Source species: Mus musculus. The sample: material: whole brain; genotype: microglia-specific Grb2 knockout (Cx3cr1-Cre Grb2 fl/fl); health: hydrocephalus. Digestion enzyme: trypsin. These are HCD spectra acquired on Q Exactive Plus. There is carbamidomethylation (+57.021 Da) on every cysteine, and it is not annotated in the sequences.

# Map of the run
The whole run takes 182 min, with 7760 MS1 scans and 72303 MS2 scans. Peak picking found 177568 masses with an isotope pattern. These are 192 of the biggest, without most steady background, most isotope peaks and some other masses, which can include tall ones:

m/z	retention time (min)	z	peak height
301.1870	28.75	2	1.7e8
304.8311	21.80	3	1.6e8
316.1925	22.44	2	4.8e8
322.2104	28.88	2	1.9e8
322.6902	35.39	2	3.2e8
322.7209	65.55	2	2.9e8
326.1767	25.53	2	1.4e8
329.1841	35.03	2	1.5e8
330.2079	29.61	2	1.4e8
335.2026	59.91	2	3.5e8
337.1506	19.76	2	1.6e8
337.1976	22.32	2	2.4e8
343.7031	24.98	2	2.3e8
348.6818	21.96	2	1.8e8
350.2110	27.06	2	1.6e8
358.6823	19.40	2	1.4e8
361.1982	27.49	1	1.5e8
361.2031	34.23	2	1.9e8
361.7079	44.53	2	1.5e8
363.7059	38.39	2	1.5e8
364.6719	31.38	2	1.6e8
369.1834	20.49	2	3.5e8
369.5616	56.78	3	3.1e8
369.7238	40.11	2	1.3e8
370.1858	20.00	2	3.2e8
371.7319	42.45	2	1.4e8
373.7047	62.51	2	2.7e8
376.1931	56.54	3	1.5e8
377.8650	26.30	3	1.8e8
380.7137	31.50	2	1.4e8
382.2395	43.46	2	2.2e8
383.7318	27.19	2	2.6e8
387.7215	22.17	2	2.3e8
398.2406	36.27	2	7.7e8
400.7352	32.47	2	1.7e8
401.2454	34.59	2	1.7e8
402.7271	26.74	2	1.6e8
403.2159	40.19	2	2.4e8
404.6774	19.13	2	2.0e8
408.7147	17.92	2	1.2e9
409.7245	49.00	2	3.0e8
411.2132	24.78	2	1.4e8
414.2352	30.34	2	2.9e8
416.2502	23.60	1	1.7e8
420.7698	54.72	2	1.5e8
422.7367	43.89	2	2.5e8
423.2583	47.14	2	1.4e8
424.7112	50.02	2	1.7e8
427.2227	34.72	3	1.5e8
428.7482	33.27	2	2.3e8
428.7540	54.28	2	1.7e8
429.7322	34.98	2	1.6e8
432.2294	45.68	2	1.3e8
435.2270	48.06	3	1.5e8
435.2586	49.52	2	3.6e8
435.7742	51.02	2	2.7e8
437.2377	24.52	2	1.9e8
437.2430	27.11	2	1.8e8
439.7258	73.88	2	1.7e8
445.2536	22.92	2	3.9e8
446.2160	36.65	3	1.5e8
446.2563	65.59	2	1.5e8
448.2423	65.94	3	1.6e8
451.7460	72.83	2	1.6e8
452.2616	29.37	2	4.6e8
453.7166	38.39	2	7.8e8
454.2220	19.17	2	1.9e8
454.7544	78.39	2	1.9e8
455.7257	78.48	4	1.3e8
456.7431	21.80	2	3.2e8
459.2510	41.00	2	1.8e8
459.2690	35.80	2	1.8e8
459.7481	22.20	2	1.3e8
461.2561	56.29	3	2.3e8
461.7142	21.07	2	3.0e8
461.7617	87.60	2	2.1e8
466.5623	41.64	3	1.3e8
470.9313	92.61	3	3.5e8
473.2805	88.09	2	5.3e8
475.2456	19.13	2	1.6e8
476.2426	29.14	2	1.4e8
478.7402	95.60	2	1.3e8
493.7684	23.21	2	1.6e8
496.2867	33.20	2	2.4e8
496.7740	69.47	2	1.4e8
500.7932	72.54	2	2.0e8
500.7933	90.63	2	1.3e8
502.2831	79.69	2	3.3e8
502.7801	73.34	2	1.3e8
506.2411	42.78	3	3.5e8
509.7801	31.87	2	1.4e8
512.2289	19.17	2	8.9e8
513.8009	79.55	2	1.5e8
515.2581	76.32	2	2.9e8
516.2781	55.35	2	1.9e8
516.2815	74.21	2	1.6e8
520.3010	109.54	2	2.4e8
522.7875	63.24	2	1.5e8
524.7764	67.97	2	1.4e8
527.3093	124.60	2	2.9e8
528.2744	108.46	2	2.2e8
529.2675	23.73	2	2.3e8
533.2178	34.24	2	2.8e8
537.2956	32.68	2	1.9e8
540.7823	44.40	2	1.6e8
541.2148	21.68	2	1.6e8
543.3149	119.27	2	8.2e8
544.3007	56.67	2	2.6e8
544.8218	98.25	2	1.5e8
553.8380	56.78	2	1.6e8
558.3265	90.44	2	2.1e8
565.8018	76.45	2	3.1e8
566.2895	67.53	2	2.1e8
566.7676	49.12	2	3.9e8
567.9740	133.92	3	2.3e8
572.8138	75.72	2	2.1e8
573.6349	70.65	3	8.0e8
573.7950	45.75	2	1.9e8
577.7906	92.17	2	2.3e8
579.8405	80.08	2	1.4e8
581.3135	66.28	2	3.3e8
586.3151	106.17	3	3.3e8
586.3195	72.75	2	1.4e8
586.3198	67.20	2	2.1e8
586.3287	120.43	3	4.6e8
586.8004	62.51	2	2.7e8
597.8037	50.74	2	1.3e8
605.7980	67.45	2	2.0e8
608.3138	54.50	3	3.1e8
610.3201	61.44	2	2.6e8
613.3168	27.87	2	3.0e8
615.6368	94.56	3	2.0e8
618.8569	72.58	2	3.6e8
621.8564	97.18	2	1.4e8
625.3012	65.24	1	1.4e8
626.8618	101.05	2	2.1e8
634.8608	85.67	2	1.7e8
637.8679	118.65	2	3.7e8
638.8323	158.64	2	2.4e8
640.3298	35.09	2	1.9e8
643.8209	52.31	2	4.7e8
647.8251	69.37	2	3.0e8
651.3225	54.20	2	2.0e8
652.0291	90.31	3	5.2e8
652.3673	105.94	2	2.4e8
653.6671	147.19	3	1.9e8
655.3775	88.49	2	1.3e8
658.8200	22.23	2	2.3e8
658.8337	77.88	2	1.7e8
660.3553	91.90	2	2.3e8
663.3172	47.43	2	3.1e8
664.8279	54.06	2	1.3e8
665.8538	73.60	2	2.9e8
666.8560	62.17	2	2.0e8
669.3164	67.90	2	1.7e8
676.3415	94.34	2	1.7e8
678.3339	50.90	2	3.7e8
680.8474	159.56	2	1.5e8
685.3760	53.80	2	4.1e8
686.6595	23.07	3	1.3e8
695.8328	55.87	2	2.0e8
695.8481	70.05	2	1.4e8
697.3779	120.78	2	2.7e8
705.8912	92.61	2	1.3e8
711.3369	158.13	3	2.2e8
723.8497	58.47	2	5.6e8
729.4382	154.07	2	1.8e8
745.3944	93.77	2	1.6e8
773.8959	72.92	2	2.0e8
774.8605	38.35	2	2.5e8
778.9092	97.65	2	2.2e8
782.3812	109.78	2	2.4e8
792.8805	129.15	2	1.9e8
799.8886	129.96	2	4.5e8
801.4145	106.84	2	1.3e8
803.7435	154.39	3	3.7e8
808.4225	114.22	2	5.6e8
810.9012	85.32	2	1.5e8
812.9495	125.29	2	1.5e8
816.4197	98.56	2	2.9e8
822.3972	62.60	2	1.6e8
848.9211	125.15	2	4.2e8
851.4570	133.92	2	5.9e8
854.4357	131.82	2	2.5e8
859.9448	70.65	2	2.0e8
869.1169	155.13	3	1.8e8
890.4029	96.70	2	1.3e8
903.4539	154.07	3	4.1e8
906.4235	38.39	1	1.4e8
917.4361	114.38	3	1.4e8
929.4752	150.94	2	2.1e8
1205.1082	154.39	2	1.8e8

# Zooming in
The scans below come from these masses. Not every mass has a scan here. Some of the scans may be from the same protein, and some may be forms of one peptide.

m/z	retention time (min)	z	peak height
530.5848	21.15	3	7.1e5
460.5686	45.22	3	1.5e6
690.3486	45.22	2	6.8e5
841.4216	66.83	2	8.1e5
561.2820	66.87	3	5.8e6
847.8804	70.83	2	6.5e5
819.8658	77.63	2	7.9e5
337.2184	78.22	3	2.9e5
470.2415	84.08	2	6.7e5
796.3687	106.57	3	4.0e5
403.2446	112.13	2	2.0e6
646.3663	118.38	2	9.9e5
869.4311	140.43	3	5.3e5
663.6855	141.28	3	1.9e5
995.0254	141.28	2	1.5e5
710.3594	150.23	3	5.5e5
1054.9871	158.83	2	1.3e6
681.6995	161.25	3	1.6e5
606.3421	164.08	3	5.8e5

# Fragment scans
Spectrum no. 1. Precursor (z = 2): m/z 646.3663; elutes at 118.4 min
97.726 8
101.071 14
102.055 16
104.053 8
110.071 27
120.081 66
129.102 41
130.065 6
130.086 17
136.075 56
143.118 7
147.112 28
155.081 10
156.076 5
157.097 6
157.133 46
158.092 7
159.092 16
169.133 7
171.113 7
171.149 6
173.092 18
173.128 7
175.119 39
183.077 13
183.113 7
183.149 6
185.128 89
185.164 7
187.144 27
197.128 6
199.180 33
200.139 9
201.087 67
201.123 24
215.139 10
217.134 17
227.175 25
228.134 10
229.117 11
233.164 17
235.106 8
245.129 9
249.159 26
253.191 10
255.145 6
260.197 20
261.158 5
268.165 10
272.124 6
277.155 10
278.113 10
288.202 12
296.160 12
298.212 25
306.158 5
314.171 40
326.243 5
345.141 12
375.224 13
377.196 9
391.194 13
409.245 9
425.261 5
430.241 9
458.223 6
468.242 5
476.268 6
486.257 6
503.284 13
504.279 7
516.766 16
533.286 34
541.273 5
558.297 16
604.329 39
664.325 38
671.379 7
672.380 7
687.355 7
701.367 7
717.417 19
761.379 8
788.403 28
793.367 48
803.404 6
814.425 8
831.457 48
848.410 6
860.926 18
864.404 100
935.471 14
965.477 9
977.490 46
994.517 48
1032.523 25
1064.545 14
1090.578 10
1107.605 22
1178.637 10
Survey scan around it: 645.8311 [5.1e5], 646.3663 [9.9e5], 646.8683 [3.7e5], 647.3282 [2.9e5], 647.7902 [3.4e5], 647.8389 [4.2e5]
Proposed peptide: LALYNLTQDLK (prob. 99%)
Labelled peaks: 101.071: imm. Q, 129.102: y1-H2O, 130.086: y1-NH3, 136.075: imm. Y, 147.112: y1, 157.133: a2, 185.128: b2, 260.197: y2, 298.212: b3, 345.141: internal-TQD, 375.224: y3, 391.194: internal-LYN, 458.223: internal-LTQD, 486.257: y4-NH3, 503.284: y4, 504.279: internal-LYNL, 558.297: b5-NH3, 604.329: y5, 671.379: b6-NH3, 717.417: y6, 814.425: y7-NH3, 831.457: y7, 977.490: y8-NH3, 994.517: y8, 1032.523: b9, 1090.578: y9-NH3, 1107.605: y9, 1178.637: y10

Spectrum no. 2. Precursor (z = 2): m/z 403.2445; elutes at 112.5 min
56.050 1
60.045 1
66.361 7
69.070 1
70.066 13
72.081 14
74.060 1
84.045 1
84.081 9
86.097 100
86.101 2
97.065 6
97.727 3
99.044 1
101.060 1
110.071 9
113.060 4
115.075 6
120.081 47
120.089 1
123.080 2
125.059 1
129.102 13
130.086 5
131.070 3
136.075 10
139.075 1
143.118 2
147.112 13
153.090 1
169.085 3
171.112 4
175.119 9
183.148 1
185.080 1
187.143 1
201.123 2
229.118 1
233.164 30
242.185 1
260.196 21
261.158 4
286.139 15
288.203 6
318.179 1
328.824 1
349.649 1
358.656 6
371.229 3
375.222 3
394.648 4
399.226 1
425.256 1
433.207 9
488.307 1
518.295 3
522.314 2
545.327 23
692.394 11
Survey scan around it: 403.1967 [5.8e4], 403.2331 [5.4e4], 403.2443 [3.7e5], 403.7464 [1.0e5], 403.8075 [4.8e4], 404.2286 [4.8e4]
Proposed peptide: IFGLDLK (prob. 70%); else LFGLDIK (prob. 30%)
The sequence fits with Ile and with Leu.
Labelled peaks for the first candidate: 84.081: imm. K-NH3, 86.097: imm. L/I, 120.081: imm. F, 129.102: y1-H2O, 130.086: y1-NH3, 143.118: internal-GL-CO, 147.112: y1, 171.112: internal-GL, 201.123: internal-LD-CO, 229.118: internal-LD, 233.164: a2, 242.185: y2-H2O, 260.196: y2, 261.158: b2, 286.139: internal-GLD, 318.179: b3, 375.222: y3, 433.207: internal-FGLD, 488.307: y4, 545.327: y5, 692.394: y6

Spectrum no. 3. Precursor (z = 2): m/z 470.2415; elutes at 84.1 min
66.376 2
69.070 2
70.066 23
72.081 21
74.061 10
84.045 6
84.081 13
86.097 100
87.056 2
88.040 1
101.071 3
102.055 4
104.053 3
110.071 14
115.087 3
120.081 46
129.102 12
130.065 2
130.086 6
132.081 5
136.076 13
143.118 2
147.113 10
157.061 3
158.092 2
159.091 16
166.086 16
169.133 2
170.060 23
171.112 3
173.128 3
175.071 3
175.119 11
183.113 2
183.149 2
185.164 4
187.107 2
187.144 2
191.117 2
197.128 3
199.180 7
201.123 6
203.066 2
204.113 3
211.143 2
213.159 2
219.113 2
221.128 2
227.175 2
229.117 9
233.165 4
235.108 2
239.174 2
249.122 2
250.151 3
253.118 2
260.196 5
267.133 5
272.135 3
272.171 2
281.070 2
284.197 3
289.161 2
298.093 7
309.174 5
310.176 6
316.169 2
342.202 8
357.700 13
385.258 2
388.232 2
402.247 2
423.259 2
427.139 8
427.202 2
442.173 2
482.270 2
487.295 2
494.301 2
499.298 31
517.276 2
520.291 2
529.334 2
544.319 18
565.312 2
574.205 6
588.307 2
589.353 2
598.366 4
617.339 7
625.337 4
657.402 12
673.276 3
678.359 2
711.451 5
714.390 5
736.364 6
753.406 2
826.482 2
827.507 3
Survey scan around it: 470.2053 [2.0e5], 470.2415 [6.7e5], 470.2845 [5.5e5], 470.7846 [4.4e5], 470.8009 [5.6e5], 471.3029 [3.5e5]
Proposed peptide: WQMALYK (prob. 99%)
Labelled peaks: 84.045: imm. Q-NH3, 84.081: imm. K-NH3, 86.097: imm. L/I, 101.071: imm. Q, 104.053: imm. M, 129.102: y1-H2O, 130.086: y1-NH3, 136.076: imm. Y, 147.113: y1, 159.091: imm. W, 310.176: y2, 316.169: internal-MAL, 423.259: y3, 494.301: y4, 625.337: y5, 736.364: y6-NH3
Further peaks fit a co-eluting peptide: LGIIGVVNR, charge 2, m/z 470.80; its peaks: 171.112: b2, 175.119: y1, 284.197: b3, 289.161: y2, 388.232: y3, 487.295: y4, 544.319: y5, 657.402: y6, 827.507: y8

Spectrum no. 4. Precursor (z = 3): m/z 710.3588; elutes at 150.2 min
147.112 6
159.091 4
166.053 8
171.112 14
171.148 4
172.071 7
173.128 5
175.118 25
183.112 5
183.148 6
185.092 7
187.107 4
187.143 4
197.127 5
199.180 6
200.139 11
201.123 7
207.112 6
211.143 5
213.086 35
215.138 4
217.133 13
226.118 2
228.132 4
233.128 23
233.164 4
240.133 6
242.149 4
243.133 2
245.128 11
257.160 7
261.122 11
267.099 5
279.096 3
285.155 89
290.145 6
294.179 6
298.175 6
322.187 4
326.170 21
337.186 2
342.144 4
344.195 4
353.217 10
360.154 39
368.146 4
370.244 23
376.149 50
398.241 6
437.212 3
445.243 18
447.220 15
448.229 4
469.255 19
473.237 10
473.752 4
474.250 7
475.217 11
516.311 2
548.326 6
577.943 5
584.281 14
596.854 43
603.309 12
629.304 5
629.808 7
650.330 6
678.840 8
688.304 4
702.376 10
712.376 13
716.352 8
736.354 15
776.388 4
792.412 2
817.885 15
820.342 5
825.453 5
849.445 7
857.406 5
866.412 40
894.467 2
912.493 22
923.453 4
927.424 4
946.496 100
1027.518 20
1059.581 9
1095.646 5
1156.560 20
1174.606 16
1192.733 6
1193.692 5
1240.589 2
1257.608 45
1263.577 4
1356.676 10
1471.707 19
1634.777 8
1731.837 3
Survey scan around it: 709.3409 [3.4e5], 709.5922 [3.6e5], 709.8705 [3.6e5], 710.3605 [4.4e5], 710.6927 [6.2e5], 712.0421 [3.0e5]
Proposed peptide: LGNLPYDVTEDSIKDFFR (prob. 99%)
Labelled peaks: 171.112: b2, 175.118: y1, 257.160: a3, 285.155: b3, 322.187: y2, 370.244: a4, 376.149: internal-PYD, 398.241: b4, 469.255: y3, 475.217: internal-PYDV, 584.281: y4, 629.304: y10++, 629.808: y10++ isotope, 678.840: y11++, 712.376: y5, 736.354: y12++, 817.885: y13++, 825.453: y6, 857.406: y14-H2O++, 866.412: y14++, 912.493: y7, 1027.518: y8, 1156.560: y9, 1240.589: y10-NH3, 1257.608: y10, 1356.676: y11, 1471.707: y12, 1634.777: y13

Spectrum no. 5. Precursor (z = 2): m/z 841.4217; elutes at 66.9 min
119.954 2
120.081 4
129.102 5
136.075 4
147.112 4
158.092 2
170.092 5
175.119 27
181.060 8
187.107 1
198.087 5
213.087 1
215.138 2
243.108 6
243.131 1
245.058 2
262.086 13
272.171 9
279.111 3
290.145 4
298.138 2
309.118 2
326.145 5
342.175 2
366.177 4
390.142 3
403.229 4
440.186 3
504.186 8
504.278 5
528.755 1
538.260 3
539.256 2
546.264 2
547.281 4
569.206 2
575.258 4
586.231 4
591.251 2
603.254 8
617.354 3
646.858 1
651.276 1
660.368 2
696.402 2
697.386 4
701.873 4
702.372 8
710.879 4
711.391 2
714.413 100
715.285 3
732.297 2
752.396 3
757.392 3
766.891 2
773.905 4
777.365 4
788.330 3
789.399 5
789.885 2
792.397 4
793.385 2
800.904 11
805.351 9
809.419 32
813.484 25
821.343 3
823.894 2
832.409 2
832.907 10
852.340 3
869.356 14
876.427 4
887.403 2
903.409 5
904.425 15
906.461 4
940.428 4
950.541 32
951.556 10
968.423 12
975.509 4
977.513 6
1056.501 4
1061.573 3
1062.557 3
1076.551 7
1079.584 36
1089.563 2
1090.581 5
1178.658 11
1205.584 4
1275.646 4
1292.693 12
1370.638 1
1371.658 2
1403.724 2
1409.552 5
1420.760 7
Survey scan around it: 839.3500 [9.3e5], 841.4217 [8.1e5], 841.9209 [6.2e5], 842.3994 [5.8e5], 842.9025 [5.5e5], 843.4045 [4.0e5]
Proposed peptide: NM(ox)QNVEHVPLTLDR (prob. 99%)
Labelled peaks: 158.092: y1-NH3, 175.119: y1, 198.087: b2-CH4SO, 215.138: internal-LT, 243.108: internal-QN, 245.058: b2-NH3, 262.086: b2, 290.145: y2, 326.145: b3-CH4SO, 342.175: internal-QNV, 366.177: internal-VEH, 390.142: b3, 403.229: y3, 440.186: b4-CH4SO, 504.186: b4, 504.278: y4, 539.256: b5-CH4SO, 575.258: a5, 586.231: b5-NH3, 603.254: b5, 617.354: y5, 696.402: y6-H2O, 697.386: y6-NH3, 701.873: y12-H2O++, 702.372: y12-NH3++, 710.879: y12++, 714.413: y6, 732.297: b6, 809.419: parent-CH4SO++, 813.484: y7, 832.409: parent-H2O++, 832.907: parent-NH3++, 869.356: b7, 904.425: b8-CH4SO, 940.428: a8, 950.541: y8, 968.423: b8, 1061.573: y9-H2O, 1062.557: y9-NH3, 1079.584: y9, 1178.658: y10, 1292.693: y11, 1403.724: y12-NH3, 1420.760: y12

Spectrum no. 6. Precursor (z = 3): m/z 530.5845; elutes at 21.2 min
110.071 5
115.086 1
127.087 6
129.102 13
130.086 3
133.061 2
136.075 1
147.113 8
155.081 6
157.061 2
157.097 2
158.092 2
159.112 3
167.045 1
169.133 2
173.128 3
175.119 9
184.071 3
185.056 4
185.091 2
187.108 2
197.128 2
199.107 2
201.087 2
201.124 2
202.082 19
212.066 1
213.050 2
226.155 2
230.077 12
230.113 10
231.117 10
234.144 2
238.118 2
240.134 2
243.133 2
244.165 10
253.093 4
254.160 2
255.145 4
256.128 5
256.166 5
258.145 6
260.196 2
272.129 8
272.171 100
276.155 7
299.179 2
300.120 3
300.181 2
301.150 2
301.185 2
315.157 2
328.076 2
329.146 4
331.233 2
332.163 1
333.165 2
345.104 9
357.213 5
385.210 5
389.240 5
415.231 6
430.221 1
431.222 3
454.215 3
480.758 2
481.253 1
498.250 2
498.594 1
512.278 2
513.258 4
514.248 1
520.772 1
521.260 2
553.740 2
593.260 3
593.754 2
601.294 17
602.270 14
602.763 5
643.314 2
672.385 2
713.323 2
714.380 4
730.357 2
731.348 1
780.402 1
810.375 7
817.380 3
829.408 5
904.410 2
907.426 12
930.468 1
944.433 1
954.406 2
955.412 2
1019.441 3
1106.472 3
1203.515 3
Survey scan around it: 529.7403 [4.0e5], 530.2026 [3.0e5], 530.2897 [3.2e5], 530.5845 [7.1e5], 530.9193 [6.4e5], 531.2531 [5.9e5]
Proposed peptide: VSSLPSDSSSGTNHSK (prob. 90%)
Labelled peaks: 110.071: imm. H, 129.102: y1-H2O, 130.086: y1-NH3, 147.113: y1, 159.112: a2, 187.108: b2, 234.144: y2, 256.128: b3-H2O, 553.740: y11++, 593.260: y12-H2O++, 593.754: y12-NH3++, 602.270: y12++, 643.314: y6, 713.323: y7-NH3, 730.357: y7, 817.380: y8, 904.410: y9, 1019.441: y10, 1106.472: y11, 1203.515: y12

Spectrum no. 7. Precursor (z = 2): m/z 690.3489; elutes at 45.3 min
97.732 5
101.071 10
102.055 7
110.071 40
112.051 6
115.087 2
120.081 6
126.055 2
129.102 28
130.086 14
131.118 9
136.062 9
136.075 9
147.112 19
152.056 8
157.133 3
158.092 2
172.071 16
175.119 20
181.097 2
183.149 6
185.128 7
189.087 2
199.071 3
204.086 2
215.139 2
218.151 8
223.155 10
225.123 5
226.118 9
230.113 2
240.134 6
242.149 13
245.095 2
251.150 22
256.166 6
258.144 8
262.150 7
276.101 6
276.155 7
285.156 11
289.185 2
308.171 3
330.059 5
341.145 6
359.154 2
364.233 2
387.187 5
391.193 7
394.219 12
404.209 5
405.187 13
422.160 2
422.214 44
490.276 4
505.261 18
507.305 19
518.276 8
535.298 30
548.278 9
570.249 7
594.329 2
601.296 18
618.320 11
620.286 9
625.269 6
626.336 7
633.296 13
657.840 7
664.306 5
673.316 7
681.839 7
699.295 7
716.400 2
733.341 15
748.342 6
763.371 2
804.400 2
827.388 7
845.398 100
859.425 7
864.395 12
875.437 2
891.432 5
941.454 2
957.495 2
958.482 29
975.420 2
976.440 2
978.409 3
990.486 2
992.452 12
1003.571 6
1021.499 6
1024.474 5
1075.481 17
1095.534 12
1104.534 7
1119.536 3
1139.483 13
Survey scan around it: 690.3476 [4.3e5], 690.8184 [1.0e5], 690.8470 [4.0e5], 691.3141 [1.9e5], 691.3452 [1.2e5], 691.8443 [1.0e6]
Proposed peptide: NGLHLPQDTQEK (prob. 99%)
Labelled peaks: 101.071: imm. Q, 102.055: imm. E, 110.071: imm. H, 129.102: y1-H2O, 130.086: y1-NH3, 147.112: y1, 172.071: b2, 223.155: internal-LH-CO, 226.118: internal-PQ, 230.113: internal-TQ, 251.150: internal-LH, 258.144: y2-H2O, 276.155: y2, 285.156: b3, 308.171: internal-GLH, 341.145: internal-PQD, 359.154: internal-TQE, 364.233: internal-LHL, 387.187: y3-NH3, 394.219: a4, 404.209: y3, 405.187: b4-NH3, 422.214: b4, 505.261: y4, 507.305: a5, 518.276: b5-NH3, 535.298: b5, 548.278: y9++, 570.249: internal-PQDTQ, 620.286: y5, 681.839: parent-NH3++, 699.295: internal-PQDTQE, 748.342: y6, 827.388: y7-H2O, 845.398: y7, 875.437: b8, 941.454: y8-NH3, 958.482: y8, 1095.534: y9, 1104.534: b10

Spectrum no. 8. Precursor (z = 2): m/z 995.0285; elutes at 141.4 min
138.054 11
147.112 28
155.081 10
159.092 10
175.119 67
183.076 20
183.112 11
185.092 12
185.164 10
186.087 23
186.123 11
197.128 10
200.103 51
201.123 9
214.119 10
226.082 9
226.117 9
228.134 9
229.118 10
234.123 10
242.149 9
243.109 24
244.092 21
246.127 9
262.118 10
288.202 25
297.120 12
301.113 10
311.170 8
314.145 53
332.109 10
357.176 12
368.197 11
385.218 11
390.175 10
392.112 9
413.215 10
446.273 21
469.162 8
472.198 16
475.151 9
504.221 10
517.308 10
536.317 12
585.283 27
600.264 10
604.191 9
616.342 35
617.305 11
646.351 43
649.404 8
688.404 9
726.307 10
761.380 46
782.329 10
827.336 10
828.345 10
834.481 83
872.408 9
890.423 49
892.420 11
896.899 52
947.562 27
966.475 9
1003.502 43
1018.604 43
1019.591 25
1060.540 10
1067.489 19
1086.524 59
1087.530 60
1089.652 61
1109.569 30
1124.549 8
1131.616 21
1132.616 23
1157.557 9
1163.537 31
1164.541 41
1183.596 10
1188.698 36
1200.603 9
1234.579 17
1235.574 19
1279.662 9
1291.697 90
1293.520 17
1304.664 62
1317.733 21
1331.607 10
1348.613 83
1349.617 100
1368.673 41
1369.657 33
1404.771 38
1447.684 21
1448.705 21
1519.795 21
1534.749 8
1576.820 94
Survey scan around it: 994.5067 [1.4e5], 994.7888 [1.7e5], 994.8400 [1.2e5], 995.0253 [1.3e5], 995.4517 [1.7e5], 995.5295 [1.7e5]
Proposed peptide: AQNVGDSEVAAIGQLTFLR (prob. 99%)
Labelled peaks: 175.119: y1, 183.076: b2-NH3, 200.103: b2, 242.149: internal-VAA, 288.202: y2, 297.120: b3-NH3, 314.145: b3, 332.109: internal-DSE, 385.218: a4, 413.215: b4, 536.317: y4, 649.404: y5, 834.481: y7, 947.562: y8, 1018.604: y9, 1089.652: y10, 1188.698: y11, 1317.733: y12, 1404.771: y13, 1519.795: y14, 1576.820: y15

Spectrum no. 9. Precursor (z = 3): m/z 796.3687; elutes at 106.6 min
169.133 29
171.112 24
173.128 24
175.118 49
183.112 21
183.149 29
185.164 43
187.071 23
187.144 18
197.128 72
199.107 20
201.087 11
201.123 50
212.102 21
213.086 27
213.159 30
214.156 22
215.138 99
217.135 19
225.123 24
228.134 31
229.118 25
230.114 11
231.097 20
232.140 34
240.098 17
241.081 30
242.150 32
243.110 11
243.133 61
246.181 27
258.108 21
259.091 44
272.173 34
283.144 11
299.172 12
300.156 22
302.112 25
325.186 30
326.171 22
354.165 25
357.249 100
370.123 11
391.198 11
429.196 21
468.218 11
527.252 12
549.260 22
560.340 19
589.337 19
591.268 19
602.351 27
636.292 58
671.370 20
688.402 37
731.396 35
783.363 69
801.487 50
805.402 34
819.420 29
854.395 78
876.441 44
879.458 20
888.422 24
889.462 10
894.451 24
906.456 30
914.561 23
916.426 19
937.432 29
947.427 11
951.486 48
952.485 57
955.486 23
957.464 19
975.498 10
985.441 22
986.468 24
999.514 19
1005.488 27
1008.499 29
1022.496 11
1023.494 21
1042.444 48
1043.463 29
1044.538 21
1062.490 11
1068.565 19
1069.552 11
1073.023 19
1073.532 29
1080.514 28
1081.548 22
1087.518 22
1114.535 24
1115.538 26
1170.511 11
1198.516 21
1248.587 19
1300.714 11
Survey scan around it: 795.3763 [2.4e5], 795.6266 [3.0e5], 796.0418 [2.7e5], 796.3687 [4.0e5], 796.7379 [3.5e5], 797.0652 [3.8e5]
Proposed peptide: Q(deam)LIEPVQYDEQGMAFSTSEGR picked at isotope +1 (prob. 70%); else QLIEPVQ(deam)YDEQGMAFSTSEGR picked at isotope +1 (prob. 20%)
Labelled peaks for the first candidate: 175.118: y1, 215.138: a2, 225.123: b2-H2O, 232.140: y2, 243.133: b2, 325.186: internal-PVQ, 326.171: internal-EPV, 391.198: internal-VQY, 549.260: y5, 636.292: y6, 783.363: y7, 854.395: y8, 955.486: b8-NH3, 985.441: y9, 1042.444: y10, 1087.518: b9, 1170.511: y11

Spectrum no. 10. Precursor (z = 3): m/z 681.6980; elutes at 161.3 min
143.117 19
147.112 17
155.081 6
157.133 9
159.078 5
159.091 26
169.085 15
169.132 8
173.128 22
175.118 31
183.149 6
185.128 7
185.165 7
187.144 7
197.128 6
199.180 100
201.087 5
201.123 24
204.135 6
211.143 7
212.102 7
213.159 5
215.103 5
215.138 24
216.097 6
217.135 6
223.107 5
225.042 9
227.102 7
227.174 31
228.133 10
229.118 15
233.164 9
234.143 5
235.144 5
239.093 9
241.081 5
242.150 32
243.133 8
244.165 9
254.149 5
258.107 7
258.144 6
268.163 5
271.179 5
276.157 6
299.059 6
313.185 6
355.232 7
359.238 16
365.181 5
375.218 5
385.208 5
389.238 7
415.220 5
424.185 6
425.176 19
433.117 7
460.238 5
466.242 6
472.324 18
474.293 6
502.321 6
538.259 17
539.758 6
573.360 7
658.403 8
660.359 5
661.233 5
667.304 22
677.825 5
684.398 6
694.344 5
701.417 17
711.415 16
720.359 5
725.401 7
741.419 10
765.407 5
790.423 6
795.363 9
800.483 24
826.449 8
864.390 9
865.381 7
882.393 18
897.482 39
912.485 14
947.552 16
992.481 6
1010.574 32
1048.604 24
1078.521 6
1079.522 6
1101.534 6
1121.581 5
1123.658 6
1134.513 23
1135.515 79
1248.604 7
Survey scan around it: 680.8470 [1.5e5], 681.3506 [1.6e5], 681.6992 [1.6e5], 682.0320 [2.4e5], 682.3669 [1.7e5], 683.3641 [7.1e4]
Proposed peptide: DTHALEQSLTFVQALIEK (prob. 99%)
Labelled peaks: 147.112: y1, 258.144: y2-H2O, 276.157: y2, 313.185: internal-QAL, 389.238: y3, 425.176: b4, 502.321: y4, 538.259: b5, 539.758: b10-H2O++, 573.360: y5, 667.304: b6, 684.398: y6-NH3, 701.417: y6, 795.363: b7, 800.483: y7, 864.390: b8-H2O, 882.393: b8, 947.552: y8, 1048.604: y9, 1078.521: b10-H2O, 1079.522: b10-H2O isotope

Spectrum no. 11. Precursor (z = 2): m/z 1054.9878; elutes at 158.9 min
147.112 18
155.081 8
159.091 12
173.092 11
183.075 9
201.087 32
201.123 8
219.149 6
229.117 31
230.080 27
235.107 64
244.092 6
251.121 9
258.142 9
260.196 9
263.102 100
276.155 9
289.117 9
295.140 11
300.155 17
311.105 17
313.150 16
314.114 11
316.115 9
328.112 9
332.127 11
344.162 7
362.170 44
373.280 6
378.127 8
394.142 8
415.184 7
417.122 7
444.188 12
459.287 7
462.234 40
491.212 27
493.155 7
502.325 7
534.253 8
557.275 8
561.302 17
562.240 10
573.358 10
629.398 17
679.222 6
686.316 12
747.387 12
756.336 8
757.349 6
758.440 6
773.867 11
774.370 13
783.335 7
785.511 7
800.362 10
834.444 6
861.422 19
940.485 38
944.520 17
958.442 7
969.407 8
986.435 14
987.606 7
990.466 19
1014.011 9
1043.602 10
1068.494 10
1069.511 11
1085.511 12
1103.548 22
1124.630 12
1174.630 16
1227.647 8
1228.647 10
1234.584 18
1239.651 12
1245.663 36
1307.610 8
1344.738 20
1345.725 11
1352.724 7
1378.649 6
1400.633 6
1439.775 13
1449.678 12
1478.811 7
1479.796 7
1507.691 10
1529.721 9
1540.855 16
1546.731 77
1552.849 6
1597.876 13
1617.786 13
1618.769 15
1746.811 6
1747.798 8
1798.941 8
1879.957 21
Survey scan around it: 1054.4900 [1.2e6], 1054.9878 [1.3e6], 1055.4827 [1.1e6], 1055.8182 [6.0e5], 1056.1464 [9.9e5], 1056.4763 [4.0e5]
Proposed peptide: DFVEAPSQMLENWVWEK picked at isotope +1 (prob. 90%)
Labelled peaks: 147.112: y1, 159.091: imm. W, 235.107: a2, 258.142: y2-H2O, 263.102: b2, 276.155: y2, 295.140: internal-PSQ-H2O, 300.155: internal-VEA, 313.150: internal-PSQ, 344.162: b3-H2O, 362.170: b3, 444.188: internal-PSQM, 462.234: y3, 491.212: b4, 557.275: internal-PSQML, 561.302: y4, 686.316: internal-PSQMLE, 747.387: y5, 773.867: y12++, 774.370: y12++ isotope, 861.422: y6, 990.466: y7, 1103.548: y8, 1234.584: y9, 1449.678: y11, 1546.731: y12, 1746.811: y14

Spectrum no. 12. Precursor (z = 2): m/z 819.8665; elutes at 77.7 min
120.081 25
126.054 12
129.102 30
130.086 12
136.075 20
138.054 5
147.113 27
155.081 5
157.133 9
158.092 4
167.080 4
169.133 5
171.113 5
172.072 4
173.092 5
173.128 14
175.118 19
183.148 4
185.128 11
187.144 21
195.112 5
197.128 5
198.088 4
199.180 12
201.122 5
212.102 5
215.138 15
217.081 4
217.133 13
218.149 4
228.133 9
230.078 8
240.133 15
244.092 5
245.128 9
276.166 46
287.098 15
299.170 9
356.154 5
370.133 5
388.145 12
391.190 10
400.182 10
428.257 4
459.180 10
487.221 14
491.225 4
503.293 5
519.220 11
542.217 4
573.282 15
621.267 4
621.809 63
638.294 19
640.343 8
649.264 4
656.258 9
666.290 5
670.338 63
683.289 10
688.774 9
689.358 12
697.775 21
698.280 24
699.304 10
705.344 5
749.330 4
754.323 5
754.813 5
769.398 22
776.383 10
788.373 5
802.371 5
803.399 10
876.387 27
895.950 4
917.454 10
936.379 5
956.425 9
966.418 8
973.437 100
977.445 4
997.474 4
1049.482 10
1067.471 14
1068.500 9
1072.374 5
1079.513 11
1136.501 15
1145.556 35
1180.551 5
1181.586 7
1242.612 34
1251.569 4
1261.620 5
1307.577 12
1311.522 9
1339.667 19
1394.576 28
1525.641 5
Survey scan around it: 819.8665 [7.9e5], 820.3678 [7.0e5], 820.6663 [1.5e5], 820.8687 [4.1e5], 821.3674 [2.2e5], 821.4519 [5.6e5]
Proposed peptide: FPSGNYPPCLDDTR (prob. 99%)
Labelled peaks: 120.081: imm. F, 136.075: imm. Y, 158.092: y1-NH3, 175.118: y1, 217.133: a2, 245.128: b2, 276.166: y2, 356.154: internal-PSGN, 391.190: y3, 487.221: y8++, 519.220: internal-PSGNY, 638.294: a6, 649.264: b6-NH3, 666.290: b6, 698.280: internal-PPCLDD, 876.387: y7, 973.437: y8, 1136.501: y9, 1307.577: y11
Further peaks fit a co-eluting peptide: LANPPPMVEGEGLASR, charge 2, m/z 819.42; its peaks: 185.128: b2, 299.170: b3, 503.293: y5, 689.358: y7, 1145.556: y11, 1242.612: y12, 1339.667: y13

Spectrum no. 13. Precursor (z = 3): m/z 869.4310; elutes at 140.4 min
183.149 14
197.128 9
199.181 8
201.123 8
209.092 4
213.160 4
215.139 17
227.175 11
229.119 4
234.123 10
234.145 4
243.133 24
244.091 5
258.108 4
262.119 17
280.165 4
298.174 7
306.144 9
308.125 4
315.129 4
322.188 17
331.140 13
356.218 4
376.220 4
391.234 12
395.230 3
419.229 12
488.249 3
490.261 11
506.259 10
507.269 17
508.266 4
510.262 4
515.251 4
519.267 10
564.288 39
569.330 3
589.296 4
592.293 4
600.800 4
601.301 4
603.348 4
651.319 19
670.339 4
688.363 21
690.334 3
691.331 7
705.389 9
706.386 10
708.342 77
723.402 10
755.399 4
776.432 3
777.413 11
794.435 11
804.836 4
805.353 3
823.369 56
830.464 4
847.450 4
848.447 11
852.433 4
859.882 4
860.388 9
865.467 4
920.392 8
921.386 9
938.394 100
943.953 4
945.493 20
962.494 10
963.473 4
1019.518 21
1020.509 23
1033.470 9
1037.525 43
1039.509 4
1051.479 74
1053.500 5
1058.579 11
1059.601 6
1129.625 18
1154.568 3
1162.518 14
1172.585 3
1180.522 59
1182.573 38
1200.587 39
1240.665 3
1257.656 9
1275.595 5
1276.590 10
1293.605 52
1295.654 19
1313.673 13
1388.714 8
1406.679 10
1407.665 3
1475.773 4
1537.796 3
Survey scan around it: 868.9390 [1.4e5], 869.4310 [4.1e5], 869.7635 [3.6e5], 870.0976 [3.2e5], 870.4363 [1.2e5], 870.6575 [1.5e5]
Proposed peptide: QPPLSTVAADGYILELDDGSGGQFR (prob. 99%)
Labelled peaks: 199.181: internal-IL-CO, 201.123: internal-LS, 209.092: b2-NH3, 215.139: internal-LE-CO, 227.175: internal-IL, 229.119: internal-LD, 243.133: internal-LE, 244.091: internal-ADG, 258.108: internal-AAD, 280.165: internal-PLS-H2O, 298.174: internal-PLS, 306.144: b3-NH3, 315.129: internal-AADG, 322.188: y2, 356.218: internal-ILE, 395.230: internal-PPLS, 419.229: b4-NH3, 506.259: b5-NH3, 507.269: y4, 564.288: y5, 569.330: internal-PLSTVA, 651.319: y6, 690.334: y7-H2O, 705.389: b7-H2O, 708.342: y7, 723.402: b7, 776.432: b8-H2O, 777.413: b8-NH3, 794.435: b8, 805.353: y8-H2O, 823.369: y8, 848.447: b9-NH3, 920.392: y9-H2O, 938.394: y9, 962.494: b10-H2O, 963.473: b10-NH3, 1019.518: b11-H2O, 1033.470: y10-H2O, 1037.525: b11, 1051.479: y10, 1162.518: y11-H2O, 1172.585: a12, 1180.522: y11, 1182.573: b12-H2O, 1200.587: b12, 1275.595: y12-H2O, 1276.590: y12-NH3, 1293.605: y12, 1295.654: b13-H2O, 1313.673: b13, 1406.679: y13, 1537.796: b15-H2O

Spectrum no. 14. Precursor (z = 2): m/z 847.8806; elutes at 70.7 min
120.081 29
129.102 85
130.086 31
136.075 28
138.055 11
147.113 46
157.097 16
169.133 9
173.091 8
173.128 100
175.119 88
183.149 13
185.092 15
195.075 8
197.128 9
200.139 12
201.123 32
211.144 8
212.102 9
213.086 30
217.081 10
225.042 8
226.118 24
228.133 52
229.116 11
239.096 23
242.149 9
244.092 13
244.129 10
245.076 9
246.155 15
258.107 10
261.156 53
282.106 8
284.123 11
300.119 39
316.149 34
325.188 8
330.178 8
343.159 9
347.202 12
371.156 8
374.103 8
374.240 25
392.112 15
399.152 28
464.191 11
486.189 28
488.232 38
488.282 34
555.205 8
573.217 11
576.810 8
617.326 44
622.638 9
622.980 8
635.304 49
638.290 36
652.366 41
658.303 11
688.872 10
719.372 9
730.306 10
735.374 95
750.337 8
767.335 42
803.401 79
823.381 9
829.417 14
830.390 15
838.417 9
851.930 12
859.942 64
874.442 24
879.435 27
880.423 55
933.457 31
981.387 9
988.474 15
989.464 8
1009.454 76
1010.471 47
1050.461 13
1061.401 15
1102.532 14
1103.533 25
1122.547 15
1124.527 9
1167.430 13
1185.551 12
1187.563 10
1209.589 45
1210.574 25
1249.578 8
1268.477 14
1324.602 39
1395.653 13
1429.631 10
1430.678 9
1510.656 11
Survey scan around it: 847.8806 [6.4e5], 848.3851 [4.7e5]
Proposed peptide: SPDADSIEIEGTSSMR (prob. 99%)
Labelled peaks: 157.097: a2, 175.119: y1, 185.092: b2, 282.106: b3-H2O, 284.123: internal-PDA, 300.119: b3, 316.149: internal-DSI, 343.159: a4, 371.156: b4, 399.152: internal-PDAD, 486.189: b5, 555.205: b6-H2O, 573.217: b6, 638.290: y6, 767.335: y7, 880.423: y8, 1009.454: y9, 1122.547: y10, 1209.589: y11, 1324.602: y12, 1395.653: y13, 1510.656: y14

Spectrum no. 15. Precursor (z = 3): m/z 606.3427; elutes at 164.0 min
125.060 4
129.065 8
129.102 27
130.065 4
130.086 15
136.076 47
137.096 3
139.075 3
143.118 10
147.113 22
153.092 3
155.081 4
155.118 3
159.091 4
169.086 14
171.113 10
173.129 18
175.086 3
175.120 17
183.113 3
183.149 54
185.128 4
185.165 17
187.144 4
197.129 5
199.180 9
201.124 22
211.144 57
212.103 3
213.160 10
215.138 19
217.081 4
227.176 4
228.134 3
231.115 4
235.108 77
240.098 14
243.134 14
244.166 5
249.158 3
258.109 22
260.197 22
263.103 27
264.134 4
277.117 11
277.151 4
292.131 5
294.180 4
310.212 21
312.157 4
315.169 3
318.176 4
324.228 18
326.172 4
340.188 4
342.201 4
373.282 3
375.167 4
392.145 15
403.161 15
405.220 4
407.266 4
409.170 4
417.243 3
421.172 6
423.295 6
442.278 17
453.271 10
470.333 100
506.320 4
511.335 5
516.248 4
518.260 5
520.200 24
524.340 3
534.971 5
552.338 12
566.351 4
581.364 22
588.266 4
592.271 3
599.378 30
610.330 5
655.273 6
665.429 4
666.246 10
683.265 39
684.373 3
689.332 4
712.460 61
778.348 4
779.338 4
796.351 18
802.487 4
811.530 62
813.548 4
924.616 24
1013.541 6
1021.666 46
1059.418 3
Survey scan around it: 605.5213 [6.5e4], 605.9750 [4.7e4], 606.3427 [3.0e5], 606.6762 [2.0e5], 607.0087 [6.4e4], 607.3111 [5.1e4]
Proposed peptide: DFEQYLPLVIEPLIK (prob. 99%)
Labelled peaks: 129.102: y1-H2O, 130.086: y1-NH3, 136.076: imm. Y, 147.113: y1, 183.149: internal-LP-CO, 185.165: internal-LV-CO, 187.144: y3++, 199.180: internal-LI-CO, 211.144: internal-LP, 213.160: internal-LV, 215.138: internal-IE-CO, 227.176: internal-LI, 235.108: a2, 240.098: internal-EQ-H2O, 243.134: internal-IE, 258.109: internal-EQ, 260.197: y2, 263.103: b2, 264.134: internal-QY-CO, 277.117: internal-FE, 292.131: internal-QY, 310.212: internal-PLV, 324.228: internal-LPL, 340.188: internal-IEP, 342.201: internal-VIE, 373.282: y3, 392.145: b3, 403.161: internal-EQY-H2O, 421.172: internal-EQY, 423.295: internal-LPLV, 453.271: internal-IEPL, 470.333: y4, 511.335: y9++, 520.200: b4, 552.338: internal-PLVIE, 581.364: y5-H2O, 599.378: y5, 655.273: a5, 666.246: b5-NH3, 683.265: b5, 712.460: y6, 778.348: b6-H2O, 796.351: b6, 811.530: y7, 924.616: y8, 1021.666: y9

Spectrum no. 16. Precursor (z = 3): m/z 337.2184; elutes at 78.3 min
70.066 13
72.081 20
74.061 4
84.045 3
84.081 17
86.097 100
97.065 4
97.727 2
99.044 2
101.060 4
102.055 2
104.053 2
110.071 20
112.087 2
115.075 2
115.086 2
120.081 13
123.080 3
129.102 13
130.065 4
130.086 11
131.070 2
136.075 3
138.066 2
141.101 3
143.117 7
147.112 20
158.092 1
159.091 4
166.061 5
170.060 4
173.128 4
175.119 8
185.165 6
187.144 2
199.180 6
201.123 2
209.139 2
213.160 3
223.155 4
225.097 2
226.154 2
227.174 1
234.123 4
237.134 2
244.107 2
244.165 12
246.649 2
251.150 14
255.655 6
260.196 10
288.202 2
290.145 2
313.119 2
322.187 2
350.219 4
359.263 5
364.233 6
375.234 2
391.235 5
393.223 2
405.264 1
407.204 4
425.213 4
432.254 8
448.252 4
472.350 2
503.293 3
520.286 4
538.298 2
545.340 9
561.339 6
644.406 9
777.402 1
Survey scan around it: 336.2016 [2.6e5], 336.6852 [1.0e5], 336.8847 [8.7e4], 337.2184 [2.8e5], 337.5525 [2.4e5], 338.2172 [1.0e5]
Proposed peptide: SLHSILVIK (prob. 99%)
Labelled peaks: 72.081: imm. V, 74.061: y1++, 84.081: imm. K-NH3, 86.097: imm. L/I, 110.071: imm. H, 129.102: y1-H2O, 130.086: y1-NH3, 147.112: y1, 173.128: a2, 185.165: internal-LV-CO, 199.180: internal-IL-CO, 201.123: b2, 213.160: internal-LV, 223.155: internal-LH-CO, 225.097: internal-HS, 227.174: internal-IL, 251.150: internal-LH, 260.196: y2, 359.263: y3, 405.264: y7++, 407.204: b4-H2O, 425.213: b4, 472.350: y4, 520.286: b5-H2O, 538.298: b5

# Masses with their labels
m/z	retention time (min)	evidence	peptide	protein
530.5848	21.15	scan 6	VSSLPSDSSSGTNHSK	Cdkl5
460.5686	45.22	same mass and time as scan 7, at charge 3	NGLHLPQDTQEK	Thop1
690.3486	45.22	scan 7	NGLHLPQDTQEK	Thop1
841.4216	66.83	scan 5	NM(ox)QNVEHVPLTLDR	Psmb1
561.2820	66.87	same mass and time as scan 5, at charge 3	NM(ox)QNVEHVPLTLDR	Psmb1
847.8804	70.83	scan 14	SPDADSIEIEGTSSMR	Ncan
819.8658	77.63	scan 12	FPSGNYPPCLDDTR	Lancl1
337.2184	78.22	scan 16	SLHSILVIK	Ranbp6
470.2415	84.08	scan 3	WQMALYK	Ryr2
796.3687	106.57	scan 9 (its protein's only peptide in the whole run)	Q(deam)LIEPVQYDEQGMAFSTSEGR picked at isotope +1 (uncertain)	Mrps9 (rests on one peptide)
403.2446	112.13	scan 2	IFGLDLK (I or L uncertain)	Ryr2 (or a close relative)
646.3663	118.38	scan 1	LALYNLTQDLK	Lancl1
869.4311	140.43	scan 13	QPPLSTVAADGYILELDDGSGGQFR	Trim9
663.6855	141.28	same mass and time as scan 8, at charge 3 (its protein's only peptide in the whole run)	AQNVGDSEVAAIGQLTFLR	Fbxl18 (rests on one peptide)
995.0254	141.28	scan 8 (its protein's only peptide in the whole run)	AQNVGDSEVAAIGQLTFLR	Fbxl18 (rests on one peptide)
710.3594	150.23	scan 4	LGNLPYDVTEDSIKDFFR	Eif4b
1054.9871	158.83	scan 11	DFVEAPSQMLENWVWEK picked at isotope +1	Thop1
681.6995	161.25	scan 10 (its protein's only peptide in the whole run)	DTHALEQSLTFVQALIEK	Grm4 (rests on one peptide)
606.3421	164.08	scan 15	DFEQYLPLVIEPLIK	Ranbp6

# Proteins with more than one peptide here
- Scans 1 and 12: 2 peptides of Glutathione S-transferase LANCL1 (Lancl1, O89112). These scans cover residues 256-269 and 333-343 of its 399 residues.
- Scans 2 and 3: 2 peptides of Ryanodine receptor 2 (Ryr2, E9Q401). These scans cover residues 3525-3531 and 4378-4384 of its 4966 residues. 1 of the peptides could also come from a close relative.
- Scans 7 and 11: 2 peptides of Thimet oligopeptidase (Thop1, Q8C1A5). These scans cover residues 152-163 and 499-515 of its 687 residues.
- Scans 15 and 16: 2 peptides of Ran-binding protein 6 (Ranbp6, Q8BIV3). These scans cover residues 496-504 and 626-640 of its 1105 residues.